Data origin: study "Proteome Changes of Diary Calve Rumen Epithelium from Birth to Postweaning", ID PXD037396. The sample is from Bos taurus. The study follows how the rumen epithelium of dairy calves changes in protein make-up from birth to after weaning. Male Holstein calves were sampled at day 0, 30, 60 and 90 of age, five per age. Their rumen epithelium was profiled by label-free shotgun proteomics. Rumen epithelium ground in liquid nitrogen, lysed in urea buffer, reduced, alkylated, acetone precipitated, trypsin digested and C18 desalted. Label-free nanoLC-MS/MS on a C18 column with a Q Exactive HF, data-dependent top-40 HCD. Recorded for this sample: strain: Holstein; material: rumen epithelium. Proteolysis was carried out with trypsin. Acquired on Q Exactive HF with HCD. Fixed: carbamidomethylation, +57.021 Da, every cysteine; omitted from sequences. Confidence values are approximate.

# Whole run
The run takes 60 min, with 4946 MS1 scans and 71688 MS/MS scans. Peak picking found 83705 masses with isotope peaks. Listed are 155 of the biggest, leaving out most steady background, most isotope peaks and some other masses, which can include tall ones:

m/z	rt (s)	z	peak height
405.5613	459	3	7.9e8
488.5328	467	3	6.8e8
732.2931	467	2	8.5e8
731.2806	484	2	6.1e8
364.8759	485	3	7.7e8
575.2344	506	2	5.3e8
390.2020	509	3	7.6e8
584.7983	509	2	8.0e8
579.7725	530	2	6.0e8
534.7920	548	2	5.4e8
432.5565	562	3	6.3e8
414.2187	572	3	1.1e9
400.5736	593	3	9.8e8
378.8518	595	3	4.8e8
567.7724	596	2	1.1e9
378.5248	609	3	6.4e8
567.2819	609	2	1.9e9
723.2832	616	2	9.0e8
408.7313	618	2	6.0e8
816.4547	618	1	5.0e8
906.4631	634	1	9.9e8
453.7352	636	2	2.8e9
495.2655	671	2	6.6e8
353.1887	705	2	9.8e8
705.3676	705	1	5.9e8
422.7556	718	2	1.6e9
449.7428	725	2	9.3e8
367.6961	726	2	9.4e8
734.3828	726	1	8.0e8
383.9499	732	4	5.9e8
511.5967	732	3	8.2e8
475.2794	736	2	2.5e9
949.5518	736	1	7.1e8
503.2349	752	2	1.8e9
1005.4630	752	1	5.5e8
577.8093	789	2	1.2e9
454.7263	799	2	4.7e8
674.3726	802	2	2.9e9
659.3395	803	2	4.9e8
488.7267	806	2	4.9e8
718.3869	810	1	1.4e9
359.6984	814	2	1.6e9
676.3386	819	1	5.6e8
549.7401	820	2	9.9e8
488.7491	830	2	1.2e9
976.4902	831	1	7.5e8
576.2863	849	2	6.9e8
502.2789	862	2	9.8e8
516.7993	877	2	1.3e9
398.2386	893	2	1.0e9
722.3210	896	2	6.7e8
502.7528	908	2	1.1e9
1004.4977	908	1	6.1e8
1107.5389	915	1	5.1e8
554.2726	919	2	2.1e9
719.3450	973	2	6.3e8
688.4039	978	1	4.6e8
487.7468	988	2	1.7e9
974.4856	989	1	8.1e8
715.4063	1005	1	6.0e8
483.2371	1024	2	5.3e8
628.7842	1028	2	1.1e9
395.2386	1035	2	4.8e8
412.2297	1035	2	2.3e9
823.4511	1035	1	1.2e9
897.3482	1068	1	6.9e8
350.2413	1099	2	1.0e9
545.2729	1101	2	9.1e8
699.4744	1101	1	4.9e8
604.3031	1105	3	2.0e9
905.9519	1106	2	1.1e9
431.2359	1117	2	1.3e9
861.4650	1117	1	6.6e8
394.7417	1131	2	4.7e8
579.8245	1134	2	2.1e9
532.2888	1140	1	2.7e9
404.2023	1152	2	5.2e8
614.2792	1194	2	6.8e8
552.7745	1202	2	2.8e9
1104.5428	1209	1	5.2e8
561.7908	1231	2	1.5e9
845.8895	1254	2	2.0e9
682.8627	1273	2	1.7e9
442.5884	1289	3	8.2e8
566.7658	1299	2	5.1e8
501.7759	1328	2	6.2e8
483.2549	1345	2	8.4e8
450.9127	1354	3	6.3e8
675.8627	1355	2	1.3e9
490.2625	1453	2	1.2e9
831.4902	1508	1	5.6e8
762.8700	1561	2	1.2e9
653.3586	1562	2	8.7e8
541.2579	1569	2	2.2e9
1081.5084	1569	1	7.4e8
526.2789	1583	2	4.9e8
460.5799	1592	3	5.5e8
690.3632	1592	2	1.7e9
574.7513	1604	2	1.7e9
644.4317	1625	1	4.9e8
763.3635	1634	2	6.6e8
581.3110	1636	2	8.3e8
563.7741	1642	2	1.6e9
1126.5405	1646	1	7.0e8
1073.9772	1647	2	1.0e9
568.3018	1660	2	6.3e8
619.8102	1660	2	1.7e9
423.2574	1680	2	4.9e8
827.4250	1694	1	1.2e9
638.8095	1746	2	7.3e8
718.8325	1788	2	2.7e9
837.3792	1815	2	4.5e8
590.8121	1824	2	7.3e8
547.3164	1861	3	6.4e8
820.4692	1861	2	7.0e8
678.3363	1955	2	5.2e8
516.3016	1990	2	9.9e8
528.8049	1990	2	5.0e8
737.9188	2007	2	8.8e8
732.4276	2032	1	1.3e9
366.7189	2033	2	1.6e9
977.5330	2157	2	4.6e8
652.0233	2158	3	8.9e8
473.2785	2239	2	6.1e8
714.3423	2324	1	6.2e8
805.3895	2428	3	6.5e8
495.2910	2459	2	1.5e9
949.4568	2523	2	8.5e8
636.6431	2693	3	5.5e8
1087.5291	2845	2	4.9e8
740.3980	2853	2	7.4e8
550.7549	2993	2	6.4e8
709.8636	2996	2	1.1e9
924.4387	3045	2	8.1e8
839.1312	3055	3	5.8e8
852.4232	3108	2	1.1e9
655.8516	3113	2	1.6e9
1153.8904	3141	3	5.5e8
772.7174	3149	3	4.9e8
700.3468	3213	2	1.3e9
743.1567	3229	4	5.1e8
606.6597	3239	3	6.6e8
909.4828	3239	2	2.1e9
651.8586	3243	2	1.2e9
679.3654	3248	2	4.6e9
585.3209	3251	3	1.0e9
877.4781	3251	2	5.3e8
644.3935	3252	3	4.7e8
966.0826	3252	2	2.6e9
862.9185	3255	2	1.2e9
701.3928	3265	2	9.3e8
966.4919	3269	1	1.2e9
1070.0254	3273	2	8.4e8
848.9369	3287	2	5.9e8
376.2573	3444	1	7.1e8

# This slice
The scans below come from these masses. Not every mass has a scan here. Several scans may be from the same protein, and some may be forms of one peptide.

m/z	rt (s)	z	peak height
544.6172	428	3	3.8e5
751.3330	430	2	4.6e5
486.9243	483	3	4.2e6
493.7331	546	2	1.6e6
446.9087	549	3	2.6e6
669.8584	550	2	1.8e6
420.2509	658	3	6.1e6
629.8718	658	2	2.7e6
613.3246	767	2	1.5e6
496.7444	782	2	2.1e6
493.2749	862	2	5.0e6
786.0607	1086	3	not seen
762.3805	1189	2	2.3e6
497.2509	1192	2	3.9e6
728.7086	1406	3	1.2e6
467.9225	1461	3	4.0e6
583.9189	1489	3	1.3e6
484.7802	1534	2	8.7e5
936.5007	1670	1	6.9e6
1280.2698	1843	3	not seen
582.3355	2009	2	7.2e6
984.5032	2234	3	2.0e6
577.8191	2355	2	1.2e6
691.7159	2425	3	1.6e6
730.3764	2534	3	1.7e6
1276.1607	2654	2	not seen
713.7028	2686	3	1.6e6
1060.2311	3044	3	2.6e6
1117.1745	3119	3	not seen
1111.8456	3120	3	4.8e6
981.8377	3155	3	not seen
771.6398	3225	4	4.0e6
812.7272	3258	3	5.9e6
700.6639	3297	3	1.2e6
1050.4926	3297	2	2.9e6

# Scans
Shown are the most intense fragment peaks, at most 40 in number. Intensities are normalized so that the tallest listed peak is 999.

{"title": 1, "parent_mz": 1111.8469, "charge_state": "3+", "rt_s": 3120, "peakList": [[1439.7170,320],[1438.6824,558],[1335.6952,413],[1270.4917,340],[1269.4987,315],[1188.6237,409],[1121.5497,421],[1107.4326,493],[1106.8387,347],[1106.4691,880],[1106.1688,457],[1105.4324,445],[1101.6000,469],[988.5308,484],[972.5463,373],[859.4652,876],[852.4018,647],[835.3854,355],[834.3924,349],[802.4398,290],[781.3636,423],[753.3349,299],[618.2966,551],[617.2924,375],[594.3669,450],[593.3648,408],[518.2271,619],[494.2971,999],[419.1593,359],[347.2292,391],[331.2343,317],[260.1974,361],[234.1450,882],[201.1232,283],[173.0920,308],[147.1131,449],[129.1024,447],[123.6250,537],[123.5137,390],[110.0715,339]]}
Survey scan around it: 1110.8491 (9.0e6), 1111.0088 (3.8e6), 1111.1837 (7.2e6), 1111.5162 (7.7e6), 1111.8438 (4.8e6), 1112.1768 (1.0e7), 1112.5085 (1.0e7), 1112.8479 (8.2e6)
Ions assigned:
  147.1131 y1
  234.1450 y2
  347.2292 y3
  1335.6952 y15
  129.1024 y1-18
  988.5308 y10-18
  173.0920 a2
  1106.1688 precursor-17(3+)
  110.0715 imm(H)
Matches:
1. EAESCDCLQGFQLTHSLGGGTGSGMGTLLISK with a sodium ion in place of a proton (+21.982 Da); the site is not settled | 0.40

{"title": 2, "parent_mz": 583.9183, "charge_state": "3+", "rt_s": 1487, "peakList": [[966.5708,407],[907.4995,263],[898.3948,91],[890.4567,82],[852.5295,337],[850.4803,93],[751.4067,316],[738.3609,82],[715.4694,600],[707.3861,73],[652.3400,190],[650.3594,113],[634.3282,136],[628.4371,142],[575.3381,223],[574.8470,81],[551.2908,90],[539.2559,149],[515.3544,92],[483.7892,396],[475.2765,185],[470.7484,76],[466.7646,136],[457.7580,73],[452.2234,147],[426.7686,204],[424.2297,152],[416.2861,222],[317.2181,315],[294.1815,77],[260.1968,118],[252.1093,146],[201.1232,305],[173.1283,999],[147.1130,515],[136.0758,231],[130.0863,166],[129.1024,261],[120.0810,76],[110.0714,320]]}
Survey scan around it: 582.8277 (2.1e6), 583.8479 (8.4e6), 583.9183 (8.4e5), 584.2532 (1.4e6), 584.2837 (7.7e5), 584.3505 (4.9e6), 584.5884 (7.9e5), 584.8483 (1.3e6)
Ions assigned:
  147.1130 y1
  294.1815 y2
  738.3609 y6
  898.3948 y7
  129.1024 y1-18
  130.0863 y1-17
  120.0810 imm(F)
  136.0758 imm(Y)
Matches:
1. VDKDCAYCTDEVFK | 0.90

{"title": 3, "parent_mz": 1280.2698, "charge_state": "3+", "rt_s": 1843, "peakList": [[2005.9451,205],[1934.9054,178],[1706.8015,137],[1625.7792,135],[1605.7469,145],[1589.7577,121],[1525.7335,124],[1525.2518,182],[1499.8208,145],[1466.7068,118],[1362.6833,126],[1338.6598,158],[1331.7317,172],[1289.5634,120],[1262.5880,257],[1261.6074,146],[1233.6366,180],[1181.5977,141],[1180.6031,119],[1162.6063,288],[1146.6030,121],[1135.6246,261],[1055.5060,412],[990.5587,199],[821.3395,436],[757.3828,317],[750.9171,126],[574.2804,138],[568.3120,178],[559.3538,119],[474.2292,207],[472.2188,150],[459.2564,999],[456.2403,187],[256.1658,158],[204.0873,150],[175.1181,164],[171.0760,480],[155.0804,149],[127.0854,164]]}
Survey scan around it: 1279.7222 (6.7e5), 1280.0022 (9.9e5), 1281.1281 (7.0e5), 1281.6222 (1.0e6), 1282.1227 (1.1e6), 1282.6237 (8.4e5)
Ions assigned:
  175.1181 y1
  1135.6246 y11
  568.3120 y11(2+)
  1331.7317 y13
  1499.8208 y15
Matches:
1. SDQEEAEGQQAEEDKPDGPAPEPAPVPASHVGGELIR as its M+2 isotope | 0.20
2. SDQEEAEGQ[+0.9840]QAEEDKPDGPAPEPAPVPASHVGGELIR as its M+1 isotope | 0.20
3. SDQEEAEGQQ[+0.9840]AEEDKPDGPAPEPAPVPASHVGGELIR as its M+1 isotope | 0.15
Deamidation and a 13C precursor both add about 1 Da.

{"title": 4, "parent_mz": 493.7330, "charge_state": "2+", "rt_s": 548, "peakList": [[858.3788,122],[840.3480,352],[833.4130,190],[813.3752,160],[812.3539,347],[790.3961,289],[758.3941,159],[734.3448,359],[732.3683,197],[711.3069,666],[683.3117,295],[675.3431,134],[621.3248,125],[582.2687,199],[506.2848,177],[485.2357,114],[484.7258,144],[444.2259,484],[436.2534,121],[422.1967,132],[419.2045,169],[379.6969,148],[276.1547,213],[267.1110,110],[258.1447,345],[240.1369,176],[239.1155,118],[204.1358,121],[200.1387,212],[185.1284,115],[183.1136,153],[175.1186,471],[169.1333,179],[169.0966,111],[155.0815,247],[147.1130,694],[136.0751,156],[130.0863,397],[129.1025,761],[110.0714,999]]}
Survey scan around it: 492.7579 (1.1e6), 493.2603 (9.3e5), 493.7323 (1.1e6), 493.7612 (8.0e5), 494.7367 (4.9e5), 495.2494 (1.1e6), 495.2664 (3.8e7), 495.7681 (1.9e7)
Ions assigned:
  147.1130 y1
  276.1547 y2
  419.2045 b3
  582.2687 b4
  711.3069 b5
  840.3480 b6
  129.1025 y1-18
  130.0863 y1-17
  258.1447 y2-18
  683.3117 a5
  812.3539 a6
  484.7258 precursor-18(2+)
  136.0751 imm(Y)
Matches:
1. FRDYEEK | 0.98

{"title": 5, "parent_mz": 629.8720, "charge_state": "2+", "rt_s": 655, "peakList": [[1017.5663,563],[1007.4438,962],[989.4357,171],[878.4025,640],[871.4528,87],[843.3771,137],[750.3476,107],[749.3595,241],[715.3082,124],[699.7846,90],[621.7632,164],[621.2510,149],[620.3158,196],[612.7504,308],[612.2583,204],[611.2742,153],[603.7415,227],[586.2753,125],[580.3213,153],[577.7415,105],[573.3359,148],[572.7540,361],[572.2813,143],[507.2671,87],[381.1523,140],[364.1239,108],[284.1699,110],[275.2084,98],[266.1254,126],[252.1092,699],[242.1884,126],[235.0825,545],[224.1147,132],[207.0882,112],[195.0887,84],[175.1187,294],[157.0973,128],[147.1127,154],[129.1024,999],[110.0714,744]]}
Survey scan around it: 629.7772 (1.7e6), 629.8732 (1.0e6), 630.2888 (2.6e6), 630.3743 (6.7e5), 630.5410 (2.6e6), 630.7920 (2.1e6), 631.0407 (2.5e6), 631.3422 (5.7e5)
Ions assigned:
  147.1127 y1
  275.2084 y2
  1017.5663 y9
  573.3359 y10(2+)
  242.1884 b2
  871.4528 b8
  129.1024 y1-18
Matches:
1. LKGDDLQTIKK | 0.90

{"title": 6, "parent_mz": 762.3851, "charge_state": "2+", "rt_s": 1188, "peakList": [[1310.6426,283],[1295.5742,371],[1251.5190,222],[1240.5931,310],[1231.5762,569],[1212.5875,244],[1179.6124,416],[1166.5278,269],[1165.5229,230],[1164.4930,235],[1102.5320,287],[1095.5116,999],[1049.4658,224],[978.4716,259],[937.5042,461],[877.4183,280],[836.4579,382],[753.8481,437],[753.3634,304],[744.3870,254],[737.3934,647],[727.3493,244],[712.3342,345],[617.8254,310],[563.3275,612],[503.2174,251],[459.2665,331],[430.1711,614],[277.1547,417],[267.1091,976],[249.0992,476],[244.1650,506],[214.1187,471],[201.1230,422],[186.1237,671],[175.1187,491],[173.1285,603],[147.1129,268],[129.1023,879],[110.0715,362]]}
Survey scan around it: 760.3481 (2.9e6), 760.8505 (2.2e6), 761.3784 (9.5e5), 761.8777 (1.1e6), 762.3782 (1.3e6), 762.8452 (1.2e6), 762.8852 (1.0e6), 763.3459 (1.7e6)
Ions assigned:
  175.1187 y1
  563.3275 y5
  737.3934 y7
  836.4579 y8
  937.5042 y9
  1179.6124 y11
  1310.6426 y12
  214.1187 b2
  186.1237 a2
Matches:
1. NVMNQTVSSPPPPR | 0.99

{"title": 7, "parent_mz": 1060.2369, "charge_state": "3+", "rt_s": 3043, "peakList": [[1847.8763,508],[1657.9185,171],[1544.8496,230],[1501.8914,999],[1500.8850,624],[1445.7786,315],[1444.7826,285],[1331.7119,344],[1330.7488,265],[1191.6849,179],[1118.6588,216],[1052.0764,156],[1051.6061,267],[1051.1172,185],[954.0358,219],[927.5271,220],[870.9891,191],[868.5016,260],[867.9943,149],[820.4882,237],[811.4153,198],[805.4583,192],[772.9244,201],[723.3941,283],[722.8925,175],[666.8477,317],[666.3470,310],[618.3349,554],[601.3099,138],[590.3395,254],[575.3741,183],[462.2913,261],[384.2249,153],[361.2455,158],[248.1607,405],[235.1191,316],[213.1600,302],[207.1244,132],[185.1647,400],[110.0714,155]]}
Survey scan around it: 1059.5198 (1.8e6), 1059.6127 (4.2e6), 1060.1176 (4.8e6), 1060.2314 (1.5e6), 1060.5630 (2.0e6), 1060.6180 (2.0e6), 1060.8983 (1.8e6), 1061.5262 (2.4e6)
Ions assigned:
  805.4583 y7
  1330.7488 y12
  1444.7826 y13
  722.8925 y13(2+)
  811.4153 b16(2+)
  110.0714 imm(H)
  723.3941 y13(2+) 13C
  1445.7786 y13 13C
Matches:
1. ITNNVQRPGFASHAAGINPSELVPYGLSLR | 0.60

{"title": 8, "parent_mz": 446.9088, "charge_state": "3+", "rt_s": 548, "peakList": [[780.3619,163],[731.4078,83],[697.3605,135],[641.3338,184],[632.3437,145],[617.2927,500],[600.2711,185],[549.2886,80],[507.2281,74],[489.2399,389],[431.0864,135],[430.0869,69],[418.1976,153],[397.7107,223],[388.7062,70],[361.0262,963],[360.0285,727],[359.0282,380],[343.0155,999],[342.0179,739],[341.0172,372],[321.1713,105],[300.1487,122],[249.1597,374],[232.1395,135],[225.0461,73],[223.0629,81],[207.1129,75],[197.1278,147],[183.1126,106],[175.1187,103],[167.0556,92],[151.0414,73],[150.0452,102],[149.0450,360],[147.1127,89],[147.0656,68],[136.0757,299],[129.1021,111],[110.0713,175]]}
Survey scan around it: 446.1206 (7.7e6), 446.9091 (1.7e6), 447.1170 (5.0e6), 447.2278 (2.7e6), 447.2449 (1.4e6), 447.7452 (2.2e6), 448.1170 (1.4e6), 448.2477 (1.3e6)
Ions assigned:
  147.1127 y1
  731.4078 y6
  549.2886 y10(2+)
  129.1021 y1-18
  110.0713 imm(H)
Matches:
1. QITGAHNLQQTK | 0.90

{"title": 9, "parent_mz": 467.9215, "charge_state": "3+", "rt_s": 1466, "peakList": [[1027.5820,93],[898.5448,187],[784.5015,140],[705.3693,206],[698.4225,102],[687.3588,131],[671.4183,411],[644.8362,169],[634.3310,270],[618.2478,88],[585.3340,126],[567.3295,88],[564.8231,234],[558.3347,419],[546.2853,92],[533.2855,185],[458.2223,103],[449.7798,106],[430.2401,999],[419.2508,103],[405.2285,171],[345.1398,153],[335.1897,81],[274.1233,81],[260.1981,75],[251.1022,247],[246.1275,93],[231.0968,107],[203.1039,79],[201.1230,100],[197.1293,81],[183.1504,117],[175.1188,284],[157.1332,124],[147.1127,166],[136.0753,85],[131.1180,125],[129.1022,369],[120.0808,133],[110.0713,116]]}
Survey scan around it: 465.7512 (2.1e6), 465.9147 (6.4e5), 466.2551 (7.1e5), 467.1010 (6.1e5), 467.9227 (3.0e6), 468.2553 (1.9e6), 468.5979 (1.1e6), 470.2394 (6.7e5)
Ions assigned:
  175.1188 y1
  430.2401 y4
  558.3347 y5
  671.4183 y6
  784.5015 y7
  898.5448 y8
  449.7798 y8(2+)
  1027.5820 y9
  564.8231 y10(2+)
  644.8362 y11(2+)
  274.1233 b2
  618.2478 b5
  246.1275 a2
  203.1039 TE-28 internal
  231.0968 TE internal
  345.1398 TEN internal
  458.2223 TENL internal
Matches:
1. LCTENLLKPGTR | 0.99

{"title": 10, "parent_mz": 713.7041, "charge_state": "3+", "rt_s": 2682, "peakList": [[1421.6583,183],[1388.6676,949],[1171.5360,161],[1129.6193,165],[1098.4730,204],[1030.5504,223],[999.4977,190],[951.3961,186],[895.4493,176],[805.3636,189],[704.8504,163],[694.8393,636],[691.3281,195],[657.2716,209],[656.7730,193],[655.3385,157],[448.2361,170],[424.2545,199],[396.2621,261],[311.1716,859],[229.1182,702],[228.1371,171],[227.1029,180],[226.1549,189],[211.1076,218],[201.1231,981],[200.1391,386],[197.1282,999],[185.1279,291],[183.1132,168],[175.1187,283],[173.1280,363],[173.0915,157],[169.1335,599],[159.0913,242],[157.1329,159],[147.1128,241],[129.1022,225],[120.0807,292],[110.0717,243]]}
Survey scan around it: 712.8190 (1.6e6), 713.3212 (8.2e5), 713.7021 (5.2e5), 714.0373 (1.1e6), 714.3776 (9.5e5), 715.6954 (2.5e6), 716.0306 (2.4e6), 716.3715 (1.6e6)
Ions assigned:
  147.1128 y1
  1388.6676 y12
  694.8393 y12(2+)
  229.1182 b2
  129.1022 y1-18
  200.1391 y2-18
  211.1076 b2-18
  1030.5504 b10-18
  201.1231 a2
  311.1716 PVN internal
  424.2545 PVNI internal
Matches:
1. EVVPVNIPEAQEEMKEVAK | 0.60

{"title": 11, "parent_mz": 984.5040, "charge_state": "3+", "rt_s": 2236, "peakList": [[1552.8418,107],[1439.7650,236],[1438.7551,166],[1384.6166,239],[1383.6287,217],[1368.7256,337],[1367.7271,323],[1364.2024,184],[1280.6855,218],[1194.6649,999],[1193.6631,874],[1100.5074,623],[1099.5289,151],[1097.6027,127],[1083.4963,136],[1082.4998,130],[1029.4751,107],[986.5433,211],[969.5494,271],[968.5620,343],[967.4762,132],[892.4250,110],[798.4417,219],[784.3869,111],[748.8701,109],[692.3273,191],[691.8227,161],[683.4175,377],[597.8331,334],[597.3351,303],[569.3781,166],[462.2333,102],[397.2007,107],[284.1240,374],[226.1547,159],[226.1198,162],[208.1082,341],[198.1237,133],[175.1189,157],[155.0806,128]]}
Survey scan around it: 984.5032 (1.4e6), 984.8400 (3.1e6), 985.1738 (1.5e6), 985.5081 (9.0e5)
Ions assigned:
  175.1189 y1
  569.3781 y5
  683.4175 y6
  798.4417 y7
  968.5620 y9
  1193.6631 y11
  597.3351 y11(2+)
  1280.6855 y12
  1367.7271 y13
  1438.7551 y14
  226.1198 b2
  208.1082 b2-18
  462.2333 b5-17
  1029.4751 b10-17
  1099.5289 b11-18
  1100.5074 b11-17
  1383.6287 b14-17
  691.8227 b14-18(2+)
  692.3273 b14-17(2+)
  748.8701 b15-17(2+)
  784.3869 b16-17(2+)
  198.1237 a2
  155.0806 PG internal
  284.1240 PGE internal
  597.8331 y11(2+) 13C
  1194.6649 y11 13C
  1368.7256 y13 13C
  1439.7650 y14 13C
Matches:
1. QPPGVQQSHSAPGEIASSPQGLDNPALLR | 0.90

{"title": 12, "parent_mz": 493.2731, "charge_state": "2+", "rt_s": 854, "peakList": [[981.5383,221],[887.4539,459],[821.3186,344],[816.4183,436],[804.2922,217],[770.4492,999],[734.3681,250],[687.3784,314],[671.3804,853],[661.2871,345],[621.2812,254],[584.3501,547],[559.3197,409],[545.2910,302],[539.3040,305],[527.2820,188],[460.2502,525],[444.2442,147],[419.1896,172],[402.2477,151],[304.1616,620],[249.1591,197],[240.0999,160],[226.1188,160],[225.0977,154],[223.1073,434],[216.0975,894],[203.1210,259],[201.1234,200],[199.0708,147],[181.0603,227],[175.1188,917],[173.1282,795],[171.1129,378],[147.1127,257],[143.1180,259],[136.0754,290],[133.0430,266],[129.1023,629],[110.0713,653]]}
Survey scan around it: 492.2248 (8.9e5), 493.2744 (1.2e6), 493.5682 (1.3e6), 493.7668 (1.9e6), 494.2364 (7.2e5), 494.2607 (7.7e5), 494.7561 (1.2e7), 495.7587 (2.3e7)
Ions assigned:
  175.1188 y1
  584.3501 y5
  671.3804 y6
  770.4492 y7
  216.0975 b2
  199.0708 b2-17
Matches:
1. SQVSPQALR | 0.99

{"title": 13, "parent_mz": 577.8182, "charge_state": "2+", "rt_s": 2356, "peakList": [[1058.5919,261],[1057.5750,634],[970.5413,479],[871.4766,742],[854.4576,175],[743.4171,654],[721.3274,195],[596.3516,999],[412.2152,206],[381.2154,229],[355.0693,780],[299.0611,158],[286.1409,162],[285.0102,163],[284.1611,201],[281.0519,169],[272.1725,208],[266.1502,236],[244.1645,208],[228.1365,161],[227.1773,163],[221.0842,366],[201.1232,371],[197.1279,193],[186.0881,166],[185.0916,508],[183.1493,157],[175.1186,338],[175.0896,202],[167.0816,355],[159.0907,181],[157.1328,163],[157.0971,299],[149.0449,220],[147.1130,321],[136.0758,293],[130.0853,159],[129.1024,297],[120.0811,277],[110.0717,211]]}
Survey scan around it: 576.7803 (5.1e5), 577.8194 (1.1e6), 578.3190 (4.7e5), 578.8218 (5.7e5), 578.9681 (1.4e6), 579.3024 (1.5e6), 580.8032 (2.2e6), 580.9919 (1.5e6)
Ions assigned:
  175.1186 y1
  272.1725 y2
  596.3516 y5
  743.4171 y6
  871.4766 y7
  970.5413 y8
  1057.5750 y9
  185.0916 b2
  284.1611 b3
  412.2152 b4
  854.4576 y7-17
  167.0816 b2-18
  266.1502 b3-18
  157.0971 a2
  120.0811 imm(F)
Matches:
1. PSVQFPNLPR | 0.99

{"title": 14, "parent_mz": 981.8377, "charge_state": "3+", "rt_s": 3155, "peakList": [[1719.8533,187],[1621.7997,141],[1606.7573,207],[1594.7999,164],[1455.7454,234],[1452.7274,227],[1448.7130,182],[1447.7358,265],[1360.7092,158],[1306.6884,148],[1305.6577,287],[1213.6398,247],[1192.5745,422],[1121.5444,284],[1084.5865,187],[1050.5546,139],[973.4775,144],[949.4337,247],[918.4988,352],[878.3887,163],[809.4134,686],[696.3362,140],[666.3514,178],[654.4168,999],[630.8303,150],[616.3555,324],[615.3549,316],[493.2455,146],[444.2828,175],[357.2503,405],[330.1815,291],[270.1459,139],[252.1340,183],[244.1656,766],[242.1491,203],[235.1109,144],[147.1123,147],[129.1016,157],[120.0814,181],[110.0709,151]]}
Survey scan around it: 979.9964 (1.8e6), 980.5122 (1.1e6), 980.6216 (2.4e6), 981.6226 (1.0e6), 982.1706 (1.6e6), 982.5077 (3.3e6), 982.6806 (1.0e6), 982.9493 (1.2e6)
Ions assigned:
  147.1123 y1
  357.2503 y3
  444.2828 y4
  654.4168 y6
  1084.5865 y10
  1213.6398 y11
  1360.7092 y12
  1447.7358 y13
  1594.7999 y14
  696.3362 b6
  809.4134 b7
  129.1016 y1-18
  630.8303 b12-18(2+)
  666.3514 b13-18(2+)
  252.1340 PAT-18 internal
  270.1459 PAT internal
  110.0709 imm(H)
  120.0814 imm(F)
Matches:
1. HKSDVEIPATVTAFSFEDDTVPLSPLK | 0.90

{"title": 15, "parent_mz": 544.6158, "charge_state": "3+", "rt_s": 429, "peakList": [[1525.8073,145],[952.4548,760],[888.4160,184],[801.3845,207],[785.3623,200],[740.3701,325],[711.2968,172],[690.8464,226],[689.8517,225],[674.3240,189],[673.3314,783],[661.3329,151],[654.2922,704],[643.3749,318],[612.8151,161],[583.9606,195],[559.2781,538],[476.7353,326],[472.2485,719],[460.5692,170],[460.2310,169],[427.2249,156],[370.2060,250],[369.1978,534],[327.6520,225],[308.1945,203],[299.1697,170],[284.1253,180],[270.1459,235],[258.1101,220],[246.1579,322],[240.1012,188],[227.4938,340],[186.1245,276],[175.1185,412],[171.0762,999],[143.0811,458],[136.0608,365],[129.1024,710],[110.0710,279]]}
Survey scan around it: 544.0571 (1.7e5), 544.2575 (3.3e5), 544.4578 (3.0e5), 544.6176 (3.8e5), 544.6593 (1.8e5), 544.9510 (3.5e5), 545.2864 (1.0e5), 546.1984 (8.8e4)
Ions assigned:
  175.1185 y1
  246.1579 y2
  472.2485 y4
  559.2781 y5
  673.3314 y6
  801.3845 y7
  888.4160 y8
  129.1024 b2(2+)
  643.3749 b6
Matches:
1. KKDTAVTSQNSPEAR | 0.99

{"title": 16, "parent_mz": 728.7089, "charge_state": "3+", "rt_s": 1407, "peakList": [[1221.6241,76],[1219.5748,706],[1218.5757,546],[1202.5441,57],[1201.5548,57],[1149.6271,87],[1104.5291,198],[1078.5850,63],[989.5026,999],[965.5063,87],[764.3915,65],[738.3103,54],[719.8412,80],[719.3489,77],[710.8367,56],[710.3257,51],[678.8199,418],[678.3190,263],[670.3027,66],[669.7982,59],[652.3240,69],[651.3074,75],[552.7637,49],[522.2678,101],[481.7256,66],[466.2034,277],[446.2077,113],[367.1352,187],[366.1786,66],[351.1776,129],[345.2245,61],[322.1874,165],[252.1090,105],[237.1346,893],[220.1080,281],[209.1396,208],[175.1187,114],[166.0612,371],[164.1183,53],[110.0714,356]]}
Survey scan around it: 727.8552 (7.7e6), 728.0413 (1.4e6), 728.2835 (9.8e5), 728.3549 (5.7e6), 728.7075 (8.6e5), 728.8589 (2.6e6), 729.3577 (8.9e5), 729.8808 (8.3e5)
Ions assigned:
  965.5063 y8
  1078.5850 y9
  1149.6271 y10
  366.1786 b3
  481.7256 b9(2+)
  1104.5291 b11
  552.7637 b11(2+)
  710.3257 b7-18
  110.0714 imm(H)
Matches:
1. IDHAGFSPHAAIYSTRPDVK as its M+2 isotope | 0.80

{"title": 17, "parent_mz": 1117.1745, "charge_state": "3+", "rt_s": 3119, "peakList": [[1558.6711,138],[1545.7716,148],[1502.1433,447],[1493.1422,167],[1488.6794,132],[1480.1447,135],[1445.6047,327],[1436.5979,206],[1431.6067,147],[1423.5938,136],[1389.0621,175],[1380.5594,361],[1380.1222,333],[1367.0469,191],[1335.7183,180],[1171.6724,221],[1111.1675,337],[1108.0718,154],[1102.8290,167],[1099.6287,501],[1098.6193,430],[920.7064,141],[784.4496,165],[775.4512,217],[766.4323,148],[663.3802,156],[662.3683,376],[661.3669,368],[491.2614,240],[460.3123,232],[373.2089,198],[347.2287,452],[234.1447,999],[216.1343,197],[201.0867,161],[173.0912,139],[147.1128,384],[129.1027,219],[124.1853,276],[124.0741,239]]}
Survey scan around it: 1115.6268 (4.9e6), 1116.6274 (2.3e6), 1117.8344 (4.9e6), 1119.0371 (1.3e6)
Ions assigned:
  147.1128 y1
  234.1447 y2
  347.2287 y3
  460.3123 y4
  201.0867 b2
  1389.0621 b27(2+)
  1445.6047 b28(2+)
  1502.1433 b29(2+)
  1558.6711 b30(2+)
  129.1027 y1-18
  216.1343 y2-18
  1380.5594 b27-17(2+)
  1436.5979 b28-18(2+)
  1493.1422 b29-18(2+)
  173.0912 a2
  1111.1675 precursor-18(3+)
Matches:
1. EAESCDCLQGFQLTHSLGGGTGSGMGTLLISK, carrying a potassium ion in place of a proton (+37.956 Da) at an undetermined site | 0.40

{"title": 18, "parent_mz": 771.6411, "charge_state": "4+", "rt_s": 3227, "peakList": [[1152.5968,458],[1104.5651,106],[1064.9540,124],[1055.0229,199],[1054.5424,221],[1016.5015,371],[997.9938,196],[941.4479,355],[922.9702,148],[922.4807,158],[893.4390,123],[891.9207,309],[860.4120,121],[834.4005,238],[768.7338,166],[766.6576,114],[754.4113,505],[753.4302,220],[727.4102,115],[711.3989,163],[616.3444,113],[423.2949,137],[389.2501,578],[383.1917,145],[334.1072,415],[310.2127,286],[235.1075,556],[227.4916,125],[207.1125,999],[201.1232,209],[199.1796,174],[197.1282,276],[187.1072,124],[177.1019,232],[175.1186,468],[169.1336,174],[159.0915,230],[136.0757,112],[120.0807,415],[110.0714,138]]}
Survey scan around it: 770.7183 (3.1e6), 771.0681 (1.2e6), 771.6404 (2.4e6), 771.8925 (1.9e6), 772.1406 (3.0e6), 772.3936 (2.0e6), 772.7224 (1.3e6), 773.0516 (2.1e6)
Ions assigned:
  175.1186 y1
  616.3444 y5
  860.4120 y7
  1016.5015 y9
  834.4005 y15(2+)
  891.9207 y16(2+)
  941.4479 y17(2+)
  997.9938 y18(2+)
  1054.5424 y19(2+)
  1152.5968 y21(2+)
  768.7338 y21(3+)
  235.1075 b2
  207.1125 a2
  169.1336 VP-28 internal
  197.1282 VP internal
  201.1232 IS internal
  310.2127 PVL internal
  334.1072 SMD internal
  423.2949 PVLI internal
  110.0714 imm(H)
  120.0807 imm(F)
Matches:
1. SFISMDVPVLIVN[+0.9840]GKDDVHGVEDELAQR | 0.90

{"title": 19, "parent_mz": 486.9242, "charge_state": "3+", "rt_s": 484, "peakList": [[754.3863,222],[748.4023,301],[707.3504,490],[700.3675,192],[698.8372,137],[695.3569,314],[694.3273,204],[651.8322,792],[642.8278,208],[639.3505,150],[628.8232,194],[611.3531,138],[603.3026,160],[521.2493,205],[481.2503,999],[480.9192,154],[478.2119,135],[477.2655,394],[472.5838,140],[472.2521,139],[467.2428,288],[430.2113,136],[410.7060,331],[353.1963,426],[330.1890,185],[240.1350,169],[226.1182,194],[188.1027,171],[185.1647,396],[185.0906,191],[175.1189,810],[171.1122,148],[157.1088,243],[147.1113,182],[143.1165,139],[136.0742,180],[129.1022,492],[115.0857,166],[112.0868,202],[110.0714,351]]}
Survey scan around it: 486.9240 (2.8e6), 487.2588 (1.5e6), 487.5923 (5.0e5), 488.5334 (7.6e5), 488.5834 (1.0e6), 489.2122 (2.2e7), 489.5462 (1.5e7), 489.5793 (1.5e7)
Ions assigned: none
Matches: unidentified

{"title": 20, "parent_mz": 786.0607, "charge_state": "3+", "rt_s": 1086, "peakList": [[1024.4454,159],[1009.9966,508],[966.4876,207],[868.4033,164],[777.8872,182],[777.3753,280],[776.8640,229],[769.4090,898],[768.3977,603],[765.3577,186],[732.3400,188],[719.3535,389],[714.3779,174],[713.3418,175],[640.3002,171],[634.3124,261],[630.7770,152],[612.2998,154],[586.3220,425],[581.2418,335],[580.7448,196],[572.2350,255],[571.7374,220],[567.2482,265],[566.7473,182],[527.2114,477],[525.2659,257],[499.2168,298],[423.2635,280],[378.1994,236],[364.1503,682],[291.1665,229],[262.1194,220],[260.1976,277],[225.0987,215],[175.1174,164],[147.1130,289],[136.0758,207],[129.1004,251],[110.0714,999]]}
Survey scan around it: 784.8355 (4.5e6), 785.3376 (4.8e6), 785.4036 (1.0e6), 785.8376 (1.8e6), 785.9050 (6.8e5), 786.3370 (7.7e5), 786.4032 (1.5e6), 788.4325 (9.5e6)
Ions assigned:
  147.1130 y1
  634.3124 y8
  765.3577 y9
  966.4876 y20(2+)
  1009.9966 y21(2+)
  719.3535 y22(3+)
  110.0714 imm(H)
Matches:
1. LSHSGSQRPEQTGLLMGSASGGAK | 0.60

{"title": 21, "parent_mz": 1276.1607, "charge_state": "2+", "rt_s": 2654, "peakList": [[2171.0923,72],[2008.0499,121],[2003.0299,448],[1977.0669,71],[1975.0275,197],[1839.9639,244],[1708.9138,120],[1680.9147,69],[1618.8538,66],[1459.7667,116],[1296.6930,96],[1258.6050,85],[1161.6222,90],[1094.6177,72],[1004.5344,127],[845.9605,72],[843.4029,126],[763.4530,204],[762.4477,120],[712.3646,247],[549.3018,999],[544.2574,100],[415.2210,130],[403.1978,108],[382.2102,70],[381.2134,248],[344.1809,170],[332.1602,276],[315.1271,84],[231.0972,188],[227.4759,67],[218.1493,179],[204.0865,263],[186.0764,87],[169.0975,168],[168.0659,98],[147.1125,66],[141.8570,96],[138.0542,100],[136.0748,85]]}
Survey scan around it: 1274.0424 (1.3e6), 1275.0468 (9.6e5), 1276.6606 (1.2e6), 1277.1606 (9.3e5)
Ions assigned:
  147.1125 y1
  218.1493 y2
  381.2134 y3
  549.3018 y5
  712.3646 y6
  843.4029 y7
  2008.0499 y18
  1004.5344 y18(2+)
  231.0972 b2
  344.1809 b3
  415.2210 b4
  544.2574 b5
  1094.6177 b10
  1708.9138 b16
  1839.9639 b17
  2003.0299 b18
  2171.0923 b20
  845.9605 b16-18(2+)
  1680.9147 a16
  1975.0275 a18
  169.0975 PA internal
  332.1602 TVM internal
  403.1978 PAYA internal
  136.0748 imm(Y)
Matches:
1. TELAEPIAIRPTSETVMYPAYAK | 0.99

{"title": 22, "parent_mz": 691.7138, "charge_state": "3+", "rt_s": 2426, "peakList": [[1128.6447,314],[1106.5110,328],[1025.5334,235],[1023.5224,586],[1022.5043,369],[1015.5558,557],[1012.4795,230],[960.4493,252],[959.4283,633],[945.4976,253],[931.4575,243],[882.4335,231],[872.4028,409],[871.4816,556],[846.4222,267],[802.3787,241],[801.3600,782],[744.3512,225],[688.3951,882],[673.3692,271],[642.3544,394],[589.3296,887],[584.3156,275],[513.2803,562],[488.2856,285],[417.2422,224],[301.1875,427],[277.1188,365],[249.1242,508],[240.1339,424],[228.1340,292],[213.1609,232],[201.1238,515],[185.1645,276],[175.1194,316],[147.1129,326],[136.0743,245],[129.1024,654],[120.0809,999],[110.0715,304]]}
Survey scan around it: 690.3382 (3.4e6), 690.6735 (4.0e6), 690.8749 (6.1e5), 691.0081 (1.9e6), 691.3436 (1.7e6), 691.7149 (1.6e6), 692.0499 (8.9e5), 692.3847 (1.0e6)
Ions assigned:
  147.1129 y1
  417.2422 y4
  488.2856 y5
  589.3296 y6
  688.3951 y7
  1015.5558 y11
  1128.6447 y12
  846.4222 b7
  945.4976 b8
  129.1024 y1-18
  201.1238 y2-17
  240.1339 b2-18
  228.1340 IGG internal
  136.0743 imm(Y)
Matches:
1. EKYPSIQVIGGNVVTAAQAK | 0.90

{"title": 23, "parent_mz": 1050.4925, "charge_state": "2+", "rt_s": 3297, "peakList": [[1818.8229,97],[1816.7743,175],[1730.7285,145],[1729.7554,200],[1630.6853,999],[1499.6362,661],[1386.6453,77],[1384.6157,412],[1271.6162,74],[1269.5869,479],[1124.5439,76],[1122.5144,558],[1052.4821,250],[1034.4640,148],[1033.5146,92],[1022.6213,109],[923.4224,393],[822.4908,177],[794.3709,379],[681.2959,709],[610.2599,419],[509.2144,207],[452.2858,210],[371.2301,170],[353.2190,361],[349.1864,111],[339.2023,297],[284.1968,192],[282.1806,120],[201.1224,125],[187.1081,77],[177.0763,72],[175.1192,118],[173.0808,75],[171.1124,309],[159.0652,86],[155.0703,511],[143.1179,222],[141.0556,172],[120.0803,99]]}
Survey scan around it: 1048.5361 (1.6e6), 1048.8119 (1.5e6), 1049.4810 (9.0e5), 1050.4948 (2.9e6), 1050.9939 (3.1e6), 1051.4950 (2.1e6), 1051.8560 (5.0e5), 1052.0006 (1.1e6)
Ions assigned:
  175.1192 y1
  349.1864 y3
  509.2144 y4
  610.2599 y5
  681.2959 y6
  794.3709 y7
  923.4224 y8
  1122.5144 y10
  1269.5869 y11
  1384.6157 y12
  1499.6362 y13
  1630.6853 y14
  1729.7554 y15
  1816.7743 y16
  171.1124 b2
  284.1968 b3
  371.2301 b4
  1034.4640 y9-17
  353.2190 b4-18
  452.2858 b5-18
  143.1179 a2
  187.1081 SV internal
  201.1224 LS internal
  120.0803 imm(F)
Matches:
1. GILSVMDDFAQEIATCSSR | 0.99

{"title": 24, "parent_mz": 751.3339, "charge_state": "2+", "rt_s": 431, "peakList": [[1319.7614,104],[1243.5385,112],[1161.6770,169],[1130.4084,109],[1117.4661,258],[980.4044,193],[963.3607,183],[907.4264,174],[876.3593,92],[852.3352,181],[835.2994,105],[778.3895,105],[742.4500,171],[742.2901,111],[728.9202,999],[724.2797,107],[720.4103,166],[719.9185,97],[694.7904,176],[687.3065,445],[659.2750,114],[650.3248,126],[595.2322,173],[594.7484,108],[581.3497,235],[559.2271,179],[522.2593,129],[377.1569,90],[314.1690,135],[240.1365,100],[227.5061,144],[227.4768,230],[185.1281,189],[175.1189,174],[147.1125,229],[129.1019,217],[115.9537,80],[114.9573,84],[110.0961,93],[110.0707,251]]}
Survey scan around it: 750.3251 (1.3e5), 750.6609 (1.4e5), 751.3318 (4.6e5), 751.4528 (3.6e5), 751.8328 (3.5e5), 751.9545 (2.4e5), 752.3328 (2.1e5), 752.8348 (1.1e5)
Ions assigned:
  147.1125 y1
  595.2322 y4
  724.2797 y5
  852.3352 y6
  980.4044 y7
  1117.4661 y8
  559.2271 y8(2+)
  594.7484 y9(2+)
  659.2750 y10(2+)
  694.7904 y11(2+)
  185.1281 b2
  314.1690 b3
  522.2593 b5
  650.3248 b6
  778.3895 b7
  907.4264 b8
  129.1019 y1-18
  835.2994 y6-17
  963.3607 y7-17
  110.0707 imm(H)
Matches:
1. LAEAHQQECCQK | 0.99

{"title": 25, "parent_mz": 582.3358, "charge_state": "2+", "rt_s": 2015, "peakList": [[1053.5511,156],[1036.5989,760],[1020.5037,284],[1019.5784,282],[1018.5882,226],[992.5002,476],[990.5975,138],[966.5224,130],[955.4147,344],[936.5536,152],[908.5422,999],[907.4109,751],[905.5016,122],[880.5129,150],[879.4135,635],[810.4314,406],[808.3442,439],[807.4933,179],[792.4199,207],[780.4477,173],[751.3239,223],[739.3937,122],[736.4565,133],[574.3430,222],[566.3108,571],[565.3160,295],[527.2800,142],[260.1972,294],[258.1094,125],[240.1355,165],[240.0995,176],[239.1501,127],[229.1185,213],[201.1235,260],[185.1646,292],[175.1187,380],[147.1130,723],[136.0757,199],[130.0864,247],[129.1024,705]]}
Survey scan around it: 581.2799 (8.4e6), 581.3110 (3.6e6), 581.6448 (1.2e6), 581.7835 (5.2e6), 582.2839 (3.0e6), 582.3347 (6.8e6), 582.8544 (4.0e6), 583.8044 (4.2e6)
Ions assigned:
  147.1130 y1
  736.4565 y6
  229.1185 b2
  527.2800 b5
  129.1024 y1-18
  130.0864 y1-17
  201.1235 a2
  136.0757 imm(Y)
Matches:
1. VEAQVYILTK | 0.90

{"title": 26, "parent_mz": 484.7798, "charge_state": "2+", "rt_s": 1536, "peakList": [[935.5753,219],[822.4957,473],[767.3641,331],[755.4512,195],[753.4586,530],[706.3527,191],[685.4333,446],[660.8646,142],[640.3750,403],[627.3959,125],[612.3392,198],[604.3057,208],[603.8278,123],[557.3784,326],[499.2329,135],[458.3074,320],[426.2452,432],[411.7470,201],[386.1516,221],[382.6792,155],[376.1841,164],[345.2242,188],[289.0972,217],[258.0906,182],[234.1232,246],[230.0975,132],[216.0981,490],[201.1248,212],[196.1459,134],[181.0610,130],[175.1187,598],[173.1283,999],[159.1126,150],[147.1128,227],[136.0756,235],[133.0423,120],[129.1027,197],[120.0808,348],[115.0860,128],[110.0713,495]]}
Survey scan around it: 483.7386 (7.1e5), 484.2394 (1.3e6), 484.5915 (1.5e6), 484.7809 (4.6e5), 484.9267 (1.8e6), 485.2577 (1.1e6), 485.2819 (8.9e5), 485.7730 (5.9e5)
Ions assigned:
  175.1187 y1
  426.2452 y4
  753.4586 y7
  216.0981 b2
  640.3750 b6
Matches:
1. SQLTIPGPR | 0.95

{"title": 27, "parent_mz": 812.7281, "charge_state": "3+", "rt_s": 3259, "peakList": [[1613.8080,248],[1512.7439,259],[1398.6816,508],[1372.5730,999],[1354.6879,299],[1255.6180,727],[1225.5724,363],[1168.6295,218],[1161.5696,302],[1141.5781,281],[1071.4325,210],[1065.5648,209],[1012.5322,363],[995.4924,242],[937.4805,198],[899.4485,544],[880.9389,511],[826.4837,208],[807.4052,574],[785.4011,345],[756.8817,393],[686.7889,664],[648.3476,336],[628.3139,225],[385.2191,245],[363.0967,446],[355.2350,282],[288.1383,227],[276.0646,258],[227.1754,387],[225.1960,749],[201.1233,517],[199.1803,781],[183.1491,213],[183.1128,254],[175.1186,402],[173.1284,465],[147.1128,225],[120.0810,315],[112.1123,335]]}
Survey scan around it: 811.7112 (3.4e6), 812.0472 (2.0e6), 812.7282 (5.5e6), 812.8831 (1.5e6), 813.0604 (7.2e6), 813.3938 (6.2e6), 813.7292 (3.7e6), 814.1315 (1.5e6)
Ions assigned:
  175.1186 y1
  648.3476 y5
  785.4011 y6
  899.4485 y7
  1012.5322 y8
  1141.5781 y9
  1255.6180 y10
  628.3139 y10(2+)
  1354.6879 y11
  1512.7439 y13
  756.8817 y13(2+)
  1613.8080 y14
  807.4052 y14(2+)
  880.9389 y15(2+)
  937.4805 y16(2+)
  201.1233 b2
  183.1128 b2-18
  173.1284 a2
  276.0646 CD internal
  363.0967 SCD internal
  120.0810 imm(F)
Matches:
1. LSSCDLFTSAVNELNHCLSLR | 0.99

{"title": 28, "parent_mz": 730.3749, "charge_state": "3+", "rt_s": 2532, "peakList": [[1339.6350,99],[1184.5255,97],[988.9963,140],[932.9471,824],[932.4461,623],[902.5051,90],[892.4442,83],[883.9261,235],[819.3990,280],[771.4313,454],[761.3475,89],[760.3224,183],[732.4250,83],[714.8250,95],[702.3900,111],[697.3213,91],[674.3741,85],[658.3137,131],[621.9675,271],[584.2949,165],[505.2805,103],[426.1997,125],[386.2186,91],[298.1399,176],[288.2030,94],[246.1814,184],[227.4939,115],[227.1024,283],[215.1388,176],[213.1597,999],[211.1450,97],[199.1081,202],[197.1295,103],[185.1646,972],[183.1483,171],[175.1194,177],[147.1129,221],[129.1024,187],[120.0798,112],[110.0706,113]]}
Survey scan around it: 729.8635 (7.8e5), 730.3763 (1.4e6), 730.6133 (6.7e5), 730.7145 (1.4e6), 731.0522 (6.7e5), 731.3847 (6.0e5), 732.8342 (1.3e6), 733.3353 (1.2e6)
Ions assigned:
  147.1129 y1
  246.1814 y2
  505.2805 y4
  584.2949 y9(2+)
  1339.6350 y11
  819.3990 y14(2+)
  883.9261 y15(2+)
  932.4461 y16(2+)
  621.9675 y16(3+)
  988.9963 y17(2+)
  213.1597 b2
  129.1024 y1-18
  185.1646 a2
  183.1483 LP-28 internal
  199.1081 PE-28 internal
  211.1450 LP internal
  227.1024 PE internal
  298.1399 PEA internal
  426.1997 PEAQ internal
  932.9471 y16(2+) 13C
Matches:
1. LVLPEAQVGDERDYVCVVK | 0.90

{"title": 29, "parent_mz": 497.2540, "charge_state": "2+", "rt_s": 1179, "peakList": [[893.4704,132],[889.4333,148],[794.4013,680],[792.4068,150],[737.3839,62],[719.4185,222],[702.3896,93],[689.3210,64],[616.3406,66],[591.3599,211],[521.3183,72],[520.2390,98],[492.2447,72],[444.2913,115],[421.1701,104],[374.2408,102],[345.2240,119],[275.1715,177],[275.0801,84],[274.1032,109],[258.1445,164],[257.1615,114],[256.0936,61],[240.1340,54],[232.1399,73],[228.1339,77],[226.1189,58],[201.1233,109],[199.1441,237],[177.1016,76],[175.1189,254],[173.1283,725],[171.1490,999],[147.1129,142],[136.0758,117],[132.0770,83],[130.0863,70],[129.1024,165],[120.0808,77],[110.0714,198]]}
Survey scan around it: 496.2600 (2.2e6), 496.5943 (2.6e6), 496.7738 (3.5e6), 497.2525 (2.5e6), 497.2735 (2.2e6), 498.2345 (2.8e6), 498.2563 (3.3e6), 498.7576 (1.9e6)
Ions assigned:
  175.1189 y1
  345.2240 y3
  444.2913 y4
  591.3599 y5
  719.4185 y6
  275.0801 b2
  257.1615 y2-17
  702.3896 y6-17
  120.0808 imm(F)
Matches:
1. NCQFVAVR | 0.90
Probably mixed in: VVGSEFVQK, charge 2, m/z 496.77; its peaks: y1 147.1129, b2 199.1441, y2 275.1715, y3 374.2408, y6 737.3839, y7 794.4013, y8 893.4704

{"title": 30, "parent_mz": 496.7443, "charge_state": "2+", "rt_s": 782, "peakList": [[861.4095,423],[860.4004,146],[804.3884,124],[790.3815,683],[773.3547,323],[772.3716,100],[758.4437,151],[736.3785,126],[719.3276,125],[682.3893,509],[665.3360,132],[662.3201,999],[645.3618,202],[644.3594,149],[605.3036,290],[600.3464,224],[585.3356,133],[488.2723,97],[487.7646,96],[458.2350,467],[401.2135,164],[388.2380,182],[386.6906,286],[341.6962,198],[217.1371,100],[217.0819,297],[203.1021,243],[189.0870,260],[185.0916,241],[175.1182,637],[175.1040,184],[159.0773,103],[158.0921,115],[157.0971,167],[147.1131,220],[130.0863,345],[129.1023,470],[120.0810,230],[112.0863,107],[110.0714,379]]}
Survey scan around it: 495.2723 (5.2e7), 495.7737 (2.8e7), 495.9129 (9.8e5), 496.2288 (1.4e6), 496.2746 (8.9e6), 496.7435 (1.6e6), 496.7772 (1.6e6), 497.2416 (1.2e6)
Ions assigned:
  175.1182 y1
  401.2135 y3
  458.2350 y4
  605.3036 y5
  662.3201 y6
  790.3815 y7
  203.1021 b2
  158.0921 y1-17
  772.3716 y7-18
  773.3547 y7-17
  386.6906 y7-18(2+)
  185.0916 b2-18
  112.0863 imm(R-17)
  120.0810 imm(F)
Matches:
1. TTQGFGPER | 0.99

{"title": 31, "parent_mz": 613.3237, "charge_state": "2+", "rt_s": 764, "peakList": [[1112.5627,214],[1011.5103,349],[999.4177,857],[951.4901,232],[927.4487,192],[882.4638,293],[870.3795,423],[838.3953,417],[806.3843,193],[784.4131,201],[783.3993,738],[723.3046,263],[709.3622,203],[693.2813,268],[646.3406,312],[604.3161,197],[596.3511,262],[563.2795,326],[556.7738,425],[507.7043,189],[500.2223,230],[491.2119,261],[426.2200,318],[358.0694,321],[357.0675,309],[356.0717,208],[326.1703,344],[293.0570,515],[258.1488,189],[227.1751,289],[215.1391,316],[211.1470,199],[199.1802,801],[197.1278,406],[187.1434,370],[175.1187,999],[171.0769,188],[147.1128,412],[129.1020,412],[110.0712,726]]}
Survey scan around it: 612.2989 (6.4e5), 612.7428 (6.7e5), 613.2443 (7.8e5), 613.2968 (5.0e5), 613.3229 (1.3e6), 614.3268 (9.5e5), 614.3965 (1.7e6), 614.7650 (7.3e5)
Ions assigned:
  147.1128 y1
  646.3406 y5
  783.3993 y6
  882.4638 y7
  1011.5103 y8
  1112.5627 y9
  215.1391 b2
  838.3953 b7
  129.1020 y1-18
  197.1278 b2-18
  326.1703 b3-18
  187.1434 a2
  604.3161 precursor-18(2+)
  110.0712 imm(H)
Matches:
1. LTEVHEELQK | 0.99

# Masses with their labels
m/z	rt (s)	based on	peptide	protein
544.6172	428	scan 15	KKDTAVTSQNSPEAR	TCEA1
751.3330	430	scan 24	LAEAHQQECCQK	SNX5
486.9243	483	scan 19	no label	-
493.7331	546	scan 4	FRDYEEK	HOOK1
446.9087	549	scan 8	QITGAHNLQQTK	ITGB4
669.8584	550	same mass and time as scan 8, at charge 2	QITGAHNLQQTK	ITGB4
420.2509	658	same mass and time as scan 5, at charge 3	LKGDDLQTIKK	HNRNPC
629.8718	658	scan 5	LKGDDLQTIKK	HNRNPC
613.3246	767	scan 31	LTEVHEELQK	HOOK1
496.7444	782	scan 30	TTQGFGPER	ITGB4
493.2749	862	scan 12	SQVSPQALR	ITGB4
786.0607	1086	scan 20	LSHSGSQRPEQTGLLMGSASGGAK (uncertain)	BCAM, if the peptide is right
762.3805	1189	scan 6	NVMNQTVSSPPPPR	ITGB4
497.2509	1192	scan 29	NCQFVAVR	EPRS1
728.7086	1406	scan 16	IDHAGFSPHAAIYSTRPDVK as its M+2 isotope (uncertain)	ADD3, if the peptide is right
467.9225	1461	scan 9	LCTENLLKPGTR	ITGB4
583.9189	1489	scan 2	VDKDCAYCTDEVFK	ITGB4
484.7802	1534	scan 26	SQLTIPGPR	PLVAP
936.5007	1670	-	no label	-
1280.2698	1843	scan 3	SDQEEAEGQQAEEDKPDGPAPEPAPVPASHVGGELIR as its M+2 isotope (only a guess)	ARHGEF10L, if the peptide is right
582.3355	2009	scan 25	VEAQVYILTK	TUFM
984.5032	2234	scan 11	QPPGVQQSHSAPGEIASSPQGLDNPALLR	DDI2
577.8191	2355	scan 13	PSVQFPNLPR	DDI2
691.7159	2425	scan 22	EKYPSIQVIGGNVVTAAQAK	IMPDH2
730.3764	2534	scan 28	LVLPEAQVGDERDYVCVVK	BCAM
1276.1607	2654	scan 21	TELAEPIAIRPTSETVMYPAYAK	EPRS1
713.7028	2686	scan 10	EVVPVNIPEAQEEMKEVAK (uncertain)	EPRS1, if the peptide is right
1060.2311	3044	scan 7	ITNNVQRPGFASHAAGINPSELVPYGLSLR (uncertain)	ITGB4, if the peptide is right
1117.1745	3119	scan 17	EAESCDCLQGFQLTHSLGGGTGSGMGTLLISK plus a potassium ion in place of a proton (+37.956 Da), site not determined (only a guess)	TUBB5 (or a close relative), if the peptide is right
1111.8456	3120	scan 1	EAESCDCLQGFQLTHSLGGGTGSGMGTLLISK + a sodium ion in place of a proton (+21.982 Da) (site open) (only a guess)	TUBB5 (or a close relative), if the peptide is right
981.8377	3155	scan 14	HKSDVEIPATVTAFSFEDDTVPLSPLK	ADD3
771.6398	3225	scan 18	SFISMDVPVLIVN[+0.9840]GKDDVHGVEDELAQR	ADD3
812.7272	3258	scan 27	LSSCDLFTSAVNELNHCLSLR	EPRS1
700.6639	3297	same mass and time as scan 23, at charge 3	GILSVMDDFAQEIATCSSR	BCAM
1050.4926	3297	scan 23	GILSVMDDFAQEIATCSSR	BCAM

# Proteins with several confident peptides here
- Scans 2, 6, 8, 9, 12 and 30: 6 peptides of Integrin beta (ITGB4, E1B864). These scans cover residues 44-57, 99-107, 828-839, 858-869, 1112-1125 and 1713-1721 of its 1814 residues. Scan 7 may belong here too.
- Scans 4 and 31: 2 peptides of Hook microtubule tethering protein 1 (HOOK1, E1BAT1). These scans cover residues 557-566 and 657-663 of its 728 residues.
- Scans 11 and 13: 2 peptides of DNA damage inducible 1 homolog 2 (DDI2, G3MYQ6). These scans cover residues 84-93 and 111-139 of its 1021 residues.
- Scans 14 and 18: 2 peptides of Adducin 3 (ADD3, Q08E01). These scans cover residues 400-426 and 586-613 of its 674 residues. Scan 16 may belong here too.
- Scans 21, 27 and 29: 3 peptides of Bifunctional glutamate/proline--tRNA ligase (EPRS1, A0AAA9TMZ2). These scans cover residues 89-109, 1116-1138 and 1382-1389 of its 1518 residues. Scan 10 may belong here too.
- Scans 23 and 28: 2 peptides of Basal cell adhesion molecule (BCAM, Q9MZ08). These scans cover residues 110-128 and 157-175 of its 628 residues. Scan 20 may belong here too.